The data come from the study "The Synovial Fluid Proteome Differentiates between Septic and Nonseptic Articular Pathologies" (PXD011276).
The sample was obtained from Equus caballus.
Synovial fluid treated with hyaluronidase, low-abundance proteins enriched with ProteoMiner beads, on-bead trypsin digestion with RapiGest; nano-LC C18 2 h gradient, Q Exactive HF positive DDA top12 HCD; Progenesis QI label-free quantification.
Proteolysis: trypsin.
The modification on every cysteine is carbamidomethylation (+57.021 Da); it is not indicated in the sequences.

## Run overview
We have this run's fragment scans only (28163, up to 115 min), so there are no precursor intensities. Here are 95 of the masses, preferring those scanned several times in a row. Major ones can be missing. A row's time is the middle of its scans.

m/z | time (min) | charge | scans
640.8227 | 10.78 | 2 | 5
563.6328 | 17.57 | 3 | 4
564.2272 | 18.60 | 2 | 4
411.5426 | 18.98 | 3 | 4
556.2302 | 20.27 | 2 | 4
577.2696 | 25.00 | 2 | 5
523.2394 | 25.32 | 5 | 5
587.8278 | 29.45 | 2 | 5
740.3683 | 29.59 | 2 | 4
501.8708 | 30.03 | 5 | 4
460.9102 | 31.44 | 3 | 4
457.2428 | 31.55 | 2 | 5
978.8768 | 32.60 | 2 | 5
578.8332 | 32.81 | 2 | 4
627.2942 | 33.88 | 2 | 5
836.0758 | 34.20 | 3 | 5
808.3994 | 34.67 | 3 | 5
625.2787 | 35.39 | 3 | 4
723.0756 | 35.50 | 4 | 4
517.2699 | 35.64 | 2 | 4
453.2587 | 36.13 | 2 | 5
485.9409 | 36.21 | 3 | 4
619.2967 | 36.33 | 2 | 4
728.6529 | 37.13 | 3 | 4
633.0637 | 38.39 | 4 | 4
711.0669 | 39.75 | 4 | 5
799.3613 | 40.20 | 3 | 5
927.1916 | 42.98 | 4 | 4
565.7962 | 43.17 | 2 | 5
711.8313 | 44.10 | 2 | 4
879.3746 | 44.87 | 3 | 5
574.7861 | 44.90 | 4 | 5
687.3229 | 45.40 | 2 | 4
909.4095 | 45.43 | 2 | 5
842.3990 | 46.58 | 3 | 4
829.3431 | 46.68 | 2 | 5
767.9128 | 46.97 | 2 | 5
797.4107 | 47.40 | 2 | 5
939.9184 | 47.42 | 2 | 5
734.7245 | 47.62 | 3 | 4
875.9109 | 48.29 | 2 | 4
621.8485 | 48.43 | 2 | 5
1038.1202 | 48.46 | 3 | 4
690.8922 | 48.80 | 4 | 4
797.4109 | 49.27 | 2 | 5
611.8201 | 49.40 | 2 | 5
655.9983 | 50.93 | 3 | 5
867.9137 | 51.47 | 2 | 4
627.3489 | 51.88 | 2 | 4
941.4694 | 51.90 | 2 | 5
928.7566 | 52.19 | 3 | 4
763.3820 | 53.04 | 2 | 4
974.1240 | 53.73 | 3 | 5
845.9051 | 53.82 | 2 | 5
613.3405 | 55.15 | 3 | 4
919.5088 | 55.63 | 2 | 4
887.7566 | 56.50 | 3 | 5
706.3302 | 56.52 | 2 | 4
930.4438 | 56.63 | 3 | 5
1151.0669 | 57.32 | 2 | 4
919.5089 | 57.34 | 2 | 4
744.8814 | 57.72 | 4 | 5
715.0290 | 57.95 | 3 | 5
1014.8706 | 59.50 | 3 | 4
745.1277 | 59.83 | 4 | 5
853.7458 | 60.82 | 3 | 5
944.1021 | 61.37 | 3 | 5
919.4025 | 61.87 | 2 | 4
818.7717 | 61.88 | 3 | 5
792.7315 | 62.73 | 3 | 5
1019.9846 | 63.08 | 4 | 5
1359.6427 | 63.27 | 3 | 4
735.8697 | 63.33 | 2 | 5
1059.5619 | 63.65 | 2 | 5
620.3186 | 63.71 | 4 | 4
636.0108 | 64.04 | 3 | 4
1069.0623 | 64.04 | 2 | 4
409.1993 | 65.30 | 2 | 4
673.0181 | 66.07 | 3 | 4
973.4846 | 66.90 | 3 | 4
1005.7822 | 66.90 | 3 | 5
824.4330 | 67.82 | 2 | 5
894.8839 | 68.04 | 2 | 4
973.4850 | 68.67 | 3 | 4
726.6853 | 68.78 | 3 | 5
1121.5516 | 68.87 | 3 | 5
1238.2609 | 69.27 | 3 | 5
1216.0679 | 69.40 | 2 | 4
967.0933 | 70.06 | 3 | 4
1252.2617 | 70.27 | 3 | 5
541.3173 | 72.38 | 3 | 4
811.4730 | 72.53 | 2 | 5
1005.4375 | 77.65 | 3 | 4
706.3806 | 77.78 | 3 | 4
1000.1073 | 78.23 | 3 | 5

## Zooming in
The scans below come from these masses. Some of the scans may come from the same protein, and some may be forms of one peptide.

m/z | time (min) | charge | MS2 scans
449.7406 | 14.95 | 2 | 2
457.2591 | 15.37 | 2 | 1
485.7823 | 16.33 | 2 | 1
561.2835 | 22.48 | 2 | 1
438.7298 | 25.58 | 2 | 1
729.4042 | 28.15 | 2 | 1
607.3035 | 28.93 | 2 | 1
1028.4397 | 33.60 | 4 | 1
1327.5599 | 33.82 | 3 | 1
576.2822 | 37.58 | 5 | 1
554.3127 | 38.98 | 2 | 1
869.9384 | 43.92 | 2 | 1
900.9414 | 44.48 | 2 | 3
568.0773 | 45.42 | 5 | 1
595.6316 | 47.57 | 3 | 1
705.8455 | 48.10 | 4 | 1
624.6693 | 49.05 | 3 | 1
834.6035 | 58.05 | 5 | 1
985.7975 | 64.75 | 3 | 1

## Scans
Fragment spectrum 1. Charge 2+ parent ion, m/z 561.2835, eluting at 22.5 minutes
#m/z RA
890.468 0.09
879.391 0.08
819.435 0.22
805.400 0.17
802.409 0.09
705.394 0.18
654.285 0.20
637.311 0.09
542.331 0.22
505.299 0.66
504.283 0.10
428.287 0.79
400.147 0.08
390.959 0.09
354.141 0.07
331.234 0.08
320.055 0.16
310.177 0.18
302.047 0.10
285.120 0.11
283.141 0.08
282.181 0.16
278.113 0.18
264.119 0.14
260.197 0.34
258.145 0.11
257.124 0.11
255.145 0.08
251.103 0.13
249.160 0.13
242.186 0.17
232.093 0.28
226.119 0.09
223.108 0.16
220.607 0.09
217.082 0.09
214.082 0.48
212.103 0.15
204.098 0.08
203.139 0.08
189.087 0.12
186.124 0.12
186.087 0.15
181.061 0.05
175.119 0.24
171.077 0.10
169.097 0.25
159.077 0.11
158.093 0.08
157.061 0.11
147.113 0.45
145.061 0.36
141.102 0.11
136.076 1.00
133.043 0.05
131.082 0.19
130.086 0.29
First choice: SGSANYNPALK
Probability correct: 99%
Peak assignments: 147.113 y1; 260.197 y2; 331.234 y3; 428.287 y4; 542.331 y5; 705.394 y6; 819.435 y7; 890.468 y8; 145.061 b2; 232.093 b3; 130.086 y1-NH3; 242.186 y2-H2O; 802.409 y7-NH3; 214.082 b3-H2O; 285.120 b4-H2O; 400.147 b5-NH3; 204.098 a3; 131.082 int SA-CO; 141.102 int PA-CO; 158.093 int AN-CO; 159.077 int SA; 169.097 int PA; 186.087 int AN; 212.103 int NP; 278.113 int NY; 282.181 int PAL; 283.141 int NPA; 136.076 Y immonium

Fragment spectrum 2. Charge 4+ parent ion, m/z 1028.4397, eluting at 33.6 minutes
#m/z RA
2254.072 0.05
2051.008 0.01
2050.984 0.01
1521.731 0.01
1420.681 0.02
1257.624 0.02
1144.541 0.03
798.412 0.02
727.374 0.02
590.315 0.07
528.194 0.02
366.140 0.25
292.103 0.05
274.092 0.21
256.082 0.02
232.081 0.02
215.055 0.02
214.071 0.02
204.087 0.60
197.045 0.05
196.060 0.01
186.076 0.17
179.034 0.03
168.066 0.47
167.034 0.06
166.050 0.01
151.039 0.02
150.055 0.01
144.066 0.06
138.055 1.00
First choice: SSLNQTYICSVAHPASSTK plus an N-glycan near 2060 Da; its composition is open
Probability correct: 90%
Peak assignments: 590.315 y6; 727.374 y7; 798.412 y8; 1144.541 y11; 1257.624 y12; 1420.681 y13; 1521.731 y14; 138.055 oxonium HexNAc fragment; 144.066 oxonium HexNAc fragment; 168.066 oxonium HexNAc-2H2O; 186.076 oxonium HexNAc-H2O; 204.087 oxonium HexNAc; 274.092 oxonium NeuAc-H2O; 292.103 oxonium NeuAc; 366.140 oxonium HexHexNAc; 528.194 oxonium Hex2HexNAc; 2050.984 Y0; 2254.072 Y1

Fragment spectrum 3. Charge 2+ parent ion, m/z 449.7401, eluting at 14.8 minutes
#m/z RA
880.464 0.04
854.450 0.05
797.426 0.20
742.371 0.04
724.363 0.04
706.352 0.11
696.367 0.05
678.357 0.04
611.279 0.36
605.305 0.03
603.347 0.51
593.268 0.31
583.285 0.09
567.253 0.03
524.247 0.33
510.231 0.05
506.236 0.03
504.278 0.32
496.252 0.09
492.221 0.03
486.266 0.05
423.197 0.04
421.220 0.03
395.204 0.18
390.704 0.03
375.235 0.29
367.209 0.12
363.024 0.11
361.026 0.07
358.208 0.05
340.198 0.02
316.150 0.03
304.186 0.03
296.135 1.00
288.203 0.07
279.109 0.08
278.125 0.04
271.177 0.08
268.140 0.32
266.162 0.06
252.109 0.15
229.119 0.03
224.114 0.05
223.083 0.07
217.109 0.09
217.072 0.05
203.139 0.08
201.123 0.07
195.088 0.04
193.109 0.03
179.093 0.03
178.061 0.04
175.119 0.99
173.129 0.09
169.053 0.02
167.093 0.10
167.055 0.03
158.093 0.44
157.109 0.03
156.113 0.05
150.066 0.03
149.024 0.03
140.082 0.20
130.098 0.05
First choice: HEKESLR
Probability correct: 95%
Peak assignments: 175.119 y1; 288.203 y2; 375.235 y3; 504.278 y4; 395.204 b3; 524.247 b4; 611.279 b5; 724.363 b6; 157.109 y1-H2O; 158.093 y1-NH3; 271.177 y2-NH3; 358.208 y3-NH3; 486.266 y4-H2O; 506.236 b4-H2O; 593.268 b5-H2O; 706.352 b6-H2O; 367.209 a3; 496.252 a4; 583.285 a5; 696.367 a6; 173.129 int SL-CO; 201.123 int SL

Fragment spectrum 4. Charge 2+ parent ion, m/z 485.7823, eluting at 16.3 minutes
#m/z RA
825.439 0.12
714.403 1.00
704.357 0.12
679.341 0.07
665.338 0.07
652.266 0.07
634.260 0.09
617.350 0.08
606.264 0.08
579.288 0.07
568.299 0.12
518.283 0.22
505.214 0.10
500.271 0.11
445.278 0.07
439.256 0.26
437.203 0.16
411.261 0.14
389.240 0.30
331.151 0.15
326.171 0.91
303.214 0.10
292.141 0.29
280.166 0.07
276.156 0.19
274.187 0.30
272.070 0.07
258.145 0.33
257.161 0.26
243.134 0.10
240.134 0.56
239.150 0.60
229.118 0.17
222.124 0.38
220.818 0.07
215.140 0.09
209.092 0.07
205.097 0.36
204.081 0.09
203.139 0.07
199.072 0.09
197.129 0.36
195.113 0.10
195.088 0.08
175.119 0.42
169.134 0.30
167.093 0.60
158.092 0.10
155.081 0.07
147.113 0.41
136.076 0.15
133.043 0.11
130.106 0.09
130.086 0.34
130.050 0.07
First choice: KQPVEIEK
Probability correct: 99%
Peak assignments: 147.113 y1; 276.156 y2; 389.240 y3; 518.283 y4; 617.350 y5; 714.403 y6; 257.161 b2; 130.086 y1-NH3; 258.145 y2-H2O; 500.271 y4-H2O; 825.439 y7-NH3; 239.150 b2-H2O; 240.134 b2-NH3; 326.171 int PVE; 439.256 int PVEI; 568.299 int PVEIE

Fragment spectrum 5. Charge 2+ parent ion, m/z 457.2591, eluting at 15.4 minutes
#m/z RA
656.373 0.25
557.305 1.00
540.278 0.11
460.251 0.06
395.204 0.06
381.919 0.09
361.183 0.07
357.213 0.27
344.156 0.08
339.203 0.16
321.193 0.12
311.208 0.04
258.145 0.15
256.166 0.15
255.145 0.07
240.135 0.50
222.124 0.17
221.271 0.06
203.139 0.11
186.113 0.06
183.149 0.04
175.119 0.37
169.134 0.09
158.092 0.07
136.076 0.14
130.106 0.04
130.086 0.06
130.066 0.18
First choice: EKVPVGER
Probability correct: 99%
Peak assignments: 175.119 y1; 361.183 y3; 460.251 y4; 557.305 y5; 656.373 y6; 258.145 b2; 357.213 b3; 158.092 y1-NH3; 344.156 y3-NH3; 540.278 y5-NH3; 240.135 b2-H2O; 339.203 b3-H2O

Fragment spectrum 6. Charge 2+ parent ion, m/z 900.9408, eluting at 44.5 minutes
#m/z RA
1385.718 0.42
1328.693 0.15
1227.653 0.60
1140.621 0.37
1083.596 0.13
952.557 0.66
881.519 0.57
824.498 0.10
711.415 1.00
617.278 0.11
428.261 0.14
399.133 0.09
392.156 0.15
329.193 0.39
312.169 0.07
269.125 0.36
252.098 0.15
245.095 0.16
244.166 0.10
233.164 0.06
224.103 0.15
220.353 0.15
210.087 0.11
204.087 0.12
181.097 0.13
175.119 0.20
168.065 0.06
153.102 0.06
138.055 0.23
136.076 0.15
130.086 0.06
First choice: NGPM(+15.99)GTSGMAGLP(+15.99)GLVGPR
Probability correct: 99%
Peak assignments: 175.119 y1; 329.193 y3; 428.261 y4; 711.415 y7; 824.498 y8; 881.519 y9; 952.557 y10; 1083.596 y11; 1140.621 y12; 1227.653 y13; 1328.693 y14; 1385.718 y15; 269.125 b3; 312.169 y3-NH3; 252.098 b3-NH3; 399.133 b4-NH3; 245.095 int PM(+15.99)

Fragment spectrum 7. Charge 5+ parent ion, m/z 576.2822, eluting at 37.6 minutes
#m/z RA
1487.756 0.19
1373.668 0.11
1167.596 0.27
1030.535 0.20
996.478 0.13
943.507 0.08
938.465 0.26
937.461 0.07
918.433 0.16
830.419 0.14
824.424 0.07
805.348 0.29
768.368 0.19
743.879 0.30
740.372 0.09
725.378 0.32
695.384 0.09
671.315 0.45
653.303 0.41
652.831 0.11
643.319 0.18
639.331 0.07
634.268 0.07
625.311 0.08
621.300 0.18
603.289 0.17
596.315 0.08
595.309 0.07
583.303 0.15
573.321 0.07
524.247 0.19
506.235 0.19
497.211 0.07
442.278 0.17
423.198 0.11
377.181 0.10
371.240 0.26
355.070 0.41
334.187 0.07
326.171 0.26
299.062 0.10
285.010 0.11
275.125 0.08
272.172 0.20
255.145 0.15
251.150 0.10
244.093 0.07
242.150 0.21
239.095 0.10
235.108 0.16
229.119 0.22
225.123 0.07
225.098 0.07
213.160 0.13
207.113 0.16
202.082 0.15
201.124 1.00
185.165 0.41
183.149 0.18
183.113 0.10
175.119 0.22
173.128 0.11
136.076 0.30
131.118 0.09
First choice: unassigned

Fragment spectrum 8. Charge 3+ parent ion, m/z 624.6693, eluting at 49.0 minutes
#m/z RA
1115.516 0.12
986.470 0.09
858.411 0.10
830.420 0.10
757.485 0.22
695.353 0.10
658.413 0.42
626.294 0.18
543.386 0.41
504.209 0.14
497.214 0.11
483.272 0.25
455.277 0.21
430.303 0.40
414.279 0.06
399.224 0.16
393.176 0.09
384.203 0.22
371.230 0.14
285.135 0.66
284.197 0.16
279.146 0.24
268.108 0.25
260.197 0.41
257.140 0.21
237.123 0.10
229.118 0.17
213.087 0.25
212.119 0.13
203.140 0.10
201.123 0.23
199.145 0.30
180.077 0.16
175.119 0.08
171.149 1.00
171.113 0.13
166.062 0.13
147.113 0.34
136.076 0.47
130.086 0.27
First choice: VVFHPDYQEVDIGLIK
Probability correct: 99%
Peak assignments: 147.113 y1; 260.197 y2; 430.303 y4; 543.386 y5; 658.413 y6; 757.485 y7; 199.145 b2; 483.272 b4; 695.353 b6; 858.411 b7; 986.470 b8; 1115.516 b9; 130.086 y1-NH3; 171.149 a2; 455.277 a4; 830.420 a7; 171.113 int IG; 201.123 int EV-CO; 213.087 int PD; 229.118 int EV; 257.140 int FH-CO; 284.197 int IGL; 285.135 int FH; 384.203 int VFH; 399.224 int DIGL; 497.214 int FHPD; 504.209 int PDYQ; 136.076 Y immonium

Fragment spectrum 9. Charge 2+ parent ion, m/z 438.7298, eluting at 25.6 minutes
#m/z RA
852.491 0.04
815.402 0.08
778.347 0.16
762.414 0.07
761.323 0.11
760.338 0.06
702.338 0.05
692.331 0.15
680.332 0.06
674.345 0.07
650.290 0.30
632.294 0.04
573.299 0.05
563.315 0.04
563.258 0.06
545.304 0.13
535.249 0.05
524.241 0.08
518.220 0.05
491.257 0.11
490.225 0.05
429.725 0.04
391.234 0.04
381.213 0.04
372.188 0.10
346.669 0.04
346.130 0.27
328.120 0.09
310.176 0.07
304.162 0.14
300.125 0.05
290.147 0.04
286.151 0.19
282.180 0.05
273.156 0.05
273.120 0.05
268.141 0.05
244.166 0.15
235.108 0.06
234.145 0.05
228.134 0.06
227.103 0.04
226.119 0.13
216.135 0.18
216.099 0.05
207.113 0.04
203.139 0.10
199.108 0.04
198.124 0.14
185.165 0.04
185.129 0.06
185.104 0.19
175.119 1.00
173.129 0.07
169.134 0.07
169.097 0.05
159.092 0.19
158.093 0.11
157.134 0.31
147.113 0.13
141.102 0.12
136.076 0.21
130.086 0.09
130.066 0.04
First choice: ALPAPVER, carrying an aluminium ion in place of three protons (+23.958 Da) at an undetermined site
Probability correct: 90%
Peak assignments: 175.119 y1; 328.120 y2; 524.241 y4; 692.331 y6; 346.669 y6++; 185.129 b2; 282.180 b3; 702.338 b7; 158.093 y1-NH3; 157.134 a2; 674.345 a7; 429.725 parent-H2O++; 518.220 int PAPVE(+23.96)

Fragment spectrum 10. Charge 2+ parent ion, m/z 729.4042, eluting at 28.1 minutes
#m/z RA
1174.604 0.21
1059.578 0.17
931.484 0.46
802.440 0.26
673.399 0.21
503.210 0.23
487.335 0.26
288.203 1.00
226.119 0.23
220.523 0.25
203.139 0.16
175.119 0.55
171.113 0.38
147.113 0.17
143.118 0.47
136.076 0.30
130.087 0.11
First choice: GILDKEEADAIKR
Probability correct: 99%
Peak assignments: 175.119 y1; 487.335 y4; 673.399 y6; 802.440 y7; 931.484 y8; 1059.578 y9; 1174.604 y10; 171.113 b2; 143.118 a2

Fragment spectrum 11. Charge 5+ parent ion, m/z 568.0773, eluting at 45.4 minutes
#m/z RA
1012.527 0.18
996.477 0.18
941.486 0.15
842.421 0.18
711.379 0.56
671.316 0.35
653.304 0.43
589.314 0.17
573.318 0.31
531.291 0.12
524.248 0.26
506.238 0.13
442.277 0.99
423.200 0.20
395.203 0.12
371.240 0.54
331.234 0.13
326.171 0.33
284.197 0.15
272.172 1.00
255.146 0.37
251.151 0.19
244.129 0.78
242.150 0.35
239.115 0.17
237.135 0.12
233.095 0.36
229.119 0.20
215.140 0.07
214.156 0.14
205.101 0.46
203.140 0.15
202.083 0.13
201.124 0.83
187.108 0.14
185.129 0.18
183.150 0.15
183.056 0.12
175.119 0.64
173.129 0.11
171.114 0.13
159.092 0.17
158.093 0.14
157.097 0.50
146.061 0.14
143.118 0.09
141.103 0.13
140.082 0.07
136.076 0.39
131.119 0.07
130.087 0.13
First choice: GDIHTFPLDLSNSAHHSLSSM(+15.99)MAVPR
Probability correct: 60%
Could also be: GDIHTFPLDLSNSAHHSLSSMM(+15.99)AVPR, 25%
The fragments leave the site open.
Peak assignments under the best match: 175.119 y1; 272.172 y2; 371.240 y3; 442.277 y4; 573.318 y5; 423.200 b4; 524.248 b5; 671.316 b6; 996.477 b9; 158.093 y1-NH3; 255.146 y2-NH3; 506.238 b5-H2O; 653.304 b6-H2O; 395.203 a4; 326.171 int PLD

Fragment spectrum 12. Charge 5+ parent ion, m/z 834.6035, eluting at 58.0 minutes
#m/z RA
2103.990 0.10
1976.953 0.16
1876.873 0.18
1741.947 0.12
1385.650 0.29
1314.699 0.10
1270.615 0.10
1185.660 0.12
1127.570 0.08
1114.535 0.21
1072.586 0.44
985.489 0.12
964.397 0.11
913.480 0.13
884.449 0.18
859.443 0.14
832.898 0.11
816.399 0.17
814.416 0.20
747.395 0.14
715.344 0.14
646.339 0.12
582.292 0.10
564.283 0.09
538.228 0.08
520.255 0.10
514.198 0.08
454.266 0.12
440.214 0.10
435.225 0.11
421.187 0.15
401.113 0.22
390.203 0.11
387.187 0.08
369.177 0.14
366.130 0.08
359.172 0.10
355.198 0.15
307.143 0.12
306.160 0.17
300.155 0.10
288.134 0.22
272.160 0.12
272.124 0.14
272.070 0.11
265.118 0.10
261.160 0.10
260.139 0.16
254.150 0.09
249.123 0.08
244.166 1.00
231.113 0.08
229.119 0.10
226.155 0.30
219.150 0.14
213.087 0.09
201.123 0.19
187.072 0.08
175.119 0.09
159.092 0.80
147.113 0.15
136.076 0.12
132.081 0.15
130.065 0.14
First choice: KPEVTCVVVDLGHDDPDVQFTWFVDGVETHTATTEPK
Probability correct: 99%
Peak assignments: 147.113 y1; 244.166 y2; 646.339 y6; 747.395 y7; 884.449 y8; 985.489 y9; 1114.535 y10; 1270.615 y12; 1385.650 y13; 816.399 y15++; 226.155 b2; 355.198 b3; 454.266 b4; 715.344 b6; 814.416 b7; 913.480 b8; 1127.570 b10; 832.898 b15++; 1876.873 b17; 2103.990 b19; 229.119 y4-NH3++; 201.123 int VT; 213.087 int DP; 231.113 int FT-H2O; 249.123 int FT; 260.139 int TW-CO; 272.124 int VDG; 288.134 int TW; 359.172 int CVV; 387.187 int GVET; 440.214 int PDVQ; 159.092 W immonium

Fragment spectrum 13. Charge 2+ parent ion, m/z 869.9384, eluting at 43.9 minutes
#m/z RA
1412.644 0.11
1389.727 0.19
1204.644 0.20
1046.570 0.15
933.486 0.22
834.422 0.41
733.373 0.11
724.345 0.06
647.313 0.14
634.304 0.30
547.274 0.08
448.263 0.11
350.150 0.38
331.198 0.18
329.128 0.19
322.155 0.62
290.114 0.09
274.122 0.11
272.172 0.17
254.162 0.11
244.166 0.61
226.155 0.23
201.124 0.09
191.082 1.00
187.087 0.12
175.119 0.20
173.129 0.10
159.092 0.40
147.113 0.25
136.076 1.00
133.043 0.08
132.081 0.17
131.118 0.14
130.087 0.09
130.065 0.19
First choice: YWGQGTLVTVSSESPK
Probability correct: 99%
Peak assignments: 147.113 y1; 244.166 y2; 331.198 y3; 547.274 y5; 634.304 y6; 733.373 y7; 834.422 y8; 933.486 y9; 1046.570 y10; 1204.644 y12; 1389.727 y14; 350.150 b2; 130.087 y1-NH3; 226.155 y2-H2O; 322.155 a2; 173.129 int VT-CO; 201.124 int VT; 136.076 Y immonium; 159.092 W immonium

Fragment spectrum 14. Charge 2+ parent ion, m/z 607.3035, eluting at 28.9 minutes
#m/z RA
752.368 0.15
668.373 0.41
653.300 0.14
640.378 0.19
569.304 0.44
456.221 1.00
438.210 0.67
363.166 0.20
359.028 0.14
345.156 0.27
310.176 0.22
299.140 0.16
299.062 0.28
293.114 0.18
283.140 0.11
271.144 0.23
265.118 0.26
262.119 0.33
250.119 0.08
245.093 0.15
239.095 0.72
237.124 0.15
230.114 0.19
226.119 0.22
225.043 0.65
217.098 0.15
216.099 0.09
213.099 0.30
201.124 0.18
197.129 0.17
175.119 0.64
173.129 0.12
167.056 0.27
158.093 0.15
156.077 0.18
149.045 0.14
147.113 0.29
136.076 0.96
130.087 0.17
First choice: FNTVVTNPQGH
Probability correct: 99%
Peak assignments: 156.077 y1; 213.099 y2; 438.210 y4; 653.300 y6; 752.368 y7; 262.119 b2; 363.166 b3; 245.093 b2-NH3; 345.156 b3-H2O; 283.140 int PQG

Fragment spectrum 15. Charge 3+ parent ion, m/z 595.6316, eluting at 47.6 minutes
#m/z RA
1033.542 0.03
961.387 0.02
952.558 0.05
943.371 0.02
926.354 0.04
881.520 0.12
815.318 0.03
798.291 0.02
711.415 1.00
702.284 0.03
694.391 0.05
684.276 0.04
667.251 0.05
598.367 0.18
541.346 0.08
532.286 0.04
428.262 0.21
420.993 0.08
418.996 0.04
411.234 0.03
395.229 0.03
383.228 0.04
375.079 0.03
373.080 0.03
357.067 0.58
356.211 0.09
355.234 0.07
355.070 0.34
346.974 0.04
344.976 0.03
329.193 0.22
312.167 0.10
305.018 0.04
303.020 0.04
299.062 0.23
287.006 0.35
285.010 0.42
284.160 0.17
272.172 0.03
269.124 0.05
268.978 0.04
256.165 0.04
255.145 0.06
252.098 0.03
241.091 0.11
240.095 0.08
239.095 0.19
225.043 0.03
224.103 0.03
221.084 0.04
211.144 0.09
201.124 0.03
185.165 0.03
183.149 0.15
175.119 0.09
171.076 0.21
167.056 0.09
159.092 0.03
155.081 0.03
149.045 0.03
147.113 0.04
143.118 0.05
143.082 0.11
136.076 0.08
Against scan 6, this peptide measures about 15.99 Da lighter. The peaks in common include scan 6's b3, y1, y3, y4, y7, y9 and y10.
First choice: NGPMGTSGMAGLP(+15.99)GLVGPR
Probability correct: 99%
Peak assignments: 175.119 y1; 272.172 y2; 329.193 y3; 428.262 y4; 541.346 y5; 598.367 y6; 711.415 y7; 356.211 y7++; 881.520 y9; 952.558 y10; 269.124 b3; 702.284 b8; 961.387 b11; 255.145 y2-NH3; 312.167 y3-NH3; 411.234 y4-NH3; 694.391 y7-NH3; 252.098 b3-NH3; 684.276 b8-H2O; 815.318 b9-H2O; 943.371 b11-H2O; 284.160 int GLP(+15.99); 383.228 int P(+15.99)GLV

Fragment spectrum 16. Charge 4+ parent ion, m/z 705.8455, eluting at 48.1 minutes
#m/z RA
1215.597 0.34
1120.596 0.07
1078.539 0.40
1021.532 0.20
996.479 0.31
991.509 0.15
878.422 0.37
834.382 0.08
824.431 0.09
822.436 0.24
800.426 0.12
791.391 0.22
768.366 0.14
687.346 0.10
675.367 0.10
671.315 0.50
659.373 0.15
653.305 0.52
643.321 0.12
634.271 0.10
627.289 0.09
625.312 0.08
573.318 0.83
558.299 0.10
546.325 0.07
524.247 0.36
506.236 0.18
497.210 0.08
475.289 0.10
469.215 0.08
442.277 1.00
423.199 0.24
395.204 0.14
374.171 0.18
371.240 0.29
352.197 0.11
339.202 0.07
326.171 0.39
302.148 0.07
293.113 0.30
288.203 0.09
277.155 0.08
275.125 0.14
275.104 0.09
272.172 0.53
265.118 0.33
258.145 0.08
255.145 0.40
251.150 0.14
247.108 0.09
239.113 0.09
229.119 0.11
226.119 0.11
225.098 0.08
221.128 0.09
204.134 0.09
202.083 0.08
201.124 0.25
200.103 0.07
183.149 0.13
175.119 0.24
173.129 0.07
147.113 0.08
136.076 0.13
First choice: GDIHTFPLDLSNSAHHSLSSMMAVPR
Probability correct: 99%
Peak assignments: 175.119 y1; 272.172 y2; 371.240 y3; 442.277 y4; 573.318 y5; 791.391 y7; 878.422 y8; 991.509 y9; 1078.539 y10; 1215.597 y11; 423.199 b4; 524.247 b5; 671.315 b6; 768.366 b7; 996.479 b9; 255.145 y2-NH3; 506.236 b5-H2O; 653.305 b6-H2O; 258.145 a3; 395.204 a4; 643.321 a6; 173.129 int LS-CO; 201.124 int LS; 202.083 int SN; 225.098 int HS; 229.119 int DI; 239.113 int HT; 251.150 int IH; 275.125 int HH; 326.171 int PLD; 352.197 int IHT

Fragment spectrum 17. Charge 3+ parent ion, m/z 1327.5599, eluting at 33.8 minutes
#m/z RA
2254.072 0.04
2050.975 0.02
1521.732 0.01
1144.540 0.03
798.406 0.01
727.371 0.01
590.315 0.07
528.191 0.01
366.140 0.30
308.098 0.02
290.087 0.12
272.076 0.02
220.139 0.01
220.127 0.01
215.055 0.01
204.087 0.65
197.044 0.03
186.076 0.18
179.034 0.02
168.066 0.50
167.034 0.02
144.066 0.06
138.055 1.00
First choice: SSLN(+1929.67)QTYICSVAHPASSTK
Probability correct: 90%
Peak assignments: 590.315 y6; 727.371 y7; 798.406 y8; 1144.540 y11; 1521.732 y14; 138.055 oxonium HexNAc fragment; 144.066 oxonium HexNAc fragment; 168.066 oxonium HexNAc-2H2O; 186.076 oxonium HexNAc-H2O; 204.087 oxonium HexNAc; 290.087 oxonium NeuGc-H2O; 308.098 oxonium NeuGc; 366.140 oxonium HexHexNAc; 528.191 oxonium Hex2HexNAc; 2050.975 Y0; 2254.072 Y1

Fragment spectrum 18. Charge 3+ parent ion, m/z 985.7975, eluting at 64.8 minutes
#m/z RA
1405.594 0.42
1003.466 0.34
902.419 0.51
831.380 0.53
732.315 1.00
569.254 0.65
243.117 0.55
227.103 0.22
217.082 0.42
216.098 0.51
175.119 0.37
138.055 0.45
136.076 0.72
First choice: DTSKDQFSLQLSSVTAEDTAVYYCAR
Probability correct: 90%
Peak assignments: 175.119 y1; 569.254 y4; 732.315 y5; 831.380 y6; 902.419 y7; 1003.466 y8; 217.082 b2; 136.076 Y immonium

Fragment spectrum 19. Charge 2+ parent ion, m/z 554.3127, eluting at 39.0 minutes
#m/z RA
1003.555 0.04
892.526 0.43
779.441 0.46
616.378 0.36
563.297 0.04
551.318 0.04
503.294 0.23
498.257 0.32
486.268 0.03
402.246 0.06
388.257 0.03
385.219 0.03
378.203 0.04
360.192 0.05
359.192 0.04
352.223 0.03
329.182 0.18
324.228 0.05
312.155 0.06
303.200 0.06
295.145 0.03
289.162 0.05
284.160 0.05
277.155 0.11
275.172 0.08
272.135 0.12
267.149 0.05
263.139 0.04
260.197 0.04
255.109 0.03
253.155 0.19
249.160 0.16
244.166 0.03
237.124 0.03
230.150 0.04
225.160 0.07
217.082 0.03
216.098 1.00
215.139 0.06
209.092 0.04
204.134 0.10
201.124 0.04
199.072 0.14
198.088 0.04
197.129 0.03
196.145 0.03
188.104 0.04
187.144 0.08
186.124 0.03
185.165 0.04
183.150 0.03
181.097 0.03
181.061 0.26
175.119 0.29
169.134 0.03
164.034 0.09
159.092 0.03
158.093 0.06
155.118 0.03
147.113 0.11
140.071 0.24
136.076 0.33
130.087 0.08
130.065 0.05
First choice: SQIYLTLNR
Probability correct: 99%
Peak assignments: 175.119 y1; 289.162 y2; 402.246 y3; 503.294 y4; 616.378 y5; 779.441 y6; 892.526 y7; 216.098 b2; 329.182 b3; 158.093 y1-NH3; 272.135 y2-NH3; 385.219 y3-NH3; 486.268 y4-NH3; 1003.555 y8-NH3; 198.088 b2-H2O; 199.072 b2-NH3; 312.155 b3-NH3; 188.104 a2; 187.144 int LT-CO; 197.129 int LT-H2O; 215.139 int LT; 249.160 int IY-CO; 277.155 int IY; 360.192 int YLT-H2O; 378.203 int YLT; 136.076 Y immonium

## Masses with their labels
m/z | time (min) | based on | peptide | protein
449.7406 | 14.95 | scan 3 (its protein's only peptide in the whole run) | HEKESLR | FMN1 (rests on one peptide)
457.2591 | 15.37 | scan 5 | EKVPVGER | Haptoglobin (F6XWM5)
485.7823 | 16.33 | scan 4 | KQPVEIEK | Haptoglobin (F6XWM5)
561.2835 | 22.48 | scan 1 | SGSANYNPALK | IGHM
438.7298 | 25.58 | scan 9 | ALPAPVER and an aluminium ion in place of three protons (+23.958 Da), position not fixed by the fragments | IGHM
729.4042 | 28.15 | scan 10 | GILDKEEADAIKR | SCG3
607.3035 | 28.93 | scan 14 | FNTVVTNPQGH | ADIB
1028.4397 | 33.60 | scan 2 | SSLNQTYICSVAHPASSTK, glycosylated (about 2060 Da of glycan, composition uncertain) | IGHM
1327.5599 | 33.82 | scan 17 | SSLN(+1929.67)QTYICSVAHPASSTK | IGHM
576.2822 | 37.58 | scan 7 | unknown | -
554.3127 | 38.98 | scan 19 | SQIYLTLNR | a variant or close relative of IGHM
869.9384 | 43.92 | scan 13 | YWGQGTLVTVSSESPK | IGHM
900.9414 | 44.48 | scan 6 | NGPM(+15.99)GTSGMAGLP(+15.99)GLVGPR | ADIB
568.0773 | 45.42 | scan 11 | GDIHTFPLDLSNSAHHSLSSM(+15.99)MAVPR (site uncertain) | IGHM
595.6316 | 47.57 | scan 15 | NGPMGTSGMAGLP(+15.99)GLVGPR | ADIB
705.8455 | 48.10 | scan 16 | GDIHTFPLDLSNSAHHSLSSMMAVPR | IGHM
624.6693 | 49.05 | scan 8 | VVFHPDYQEVDIGLIK | Haptoglobin (F6XWM5)
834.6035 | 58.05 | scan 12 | KPEVTCVVVDLGHDDPDVQFTWFVDGVETHTATTEPK | IGHM
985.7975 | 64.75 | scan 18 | DTSKDQFSLQLSSVTAEDTAVYYCAR | a variant or close relative of IGHM

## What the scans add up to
- Scans 1, 2, 9, 11, 12, 13, 16, 17, 18 and 19: 8 peptides of Immunoglobulin heavy constant mu (IGHM, H9GZQ9) or of its close relatives.
- Scans 4, 5 and 8: 3 peptides of Haptoglobin (LOC100067869, F6XWM5). These scans cover residues 188-211 and 214-221 of its 366 residues.
- Scans 6, 14 and 15: 2 peptides of Adiponectin B (ADIB, A0A3B0ITF5). These scans cover residues 105-123 and 158-168 of its 263 residues.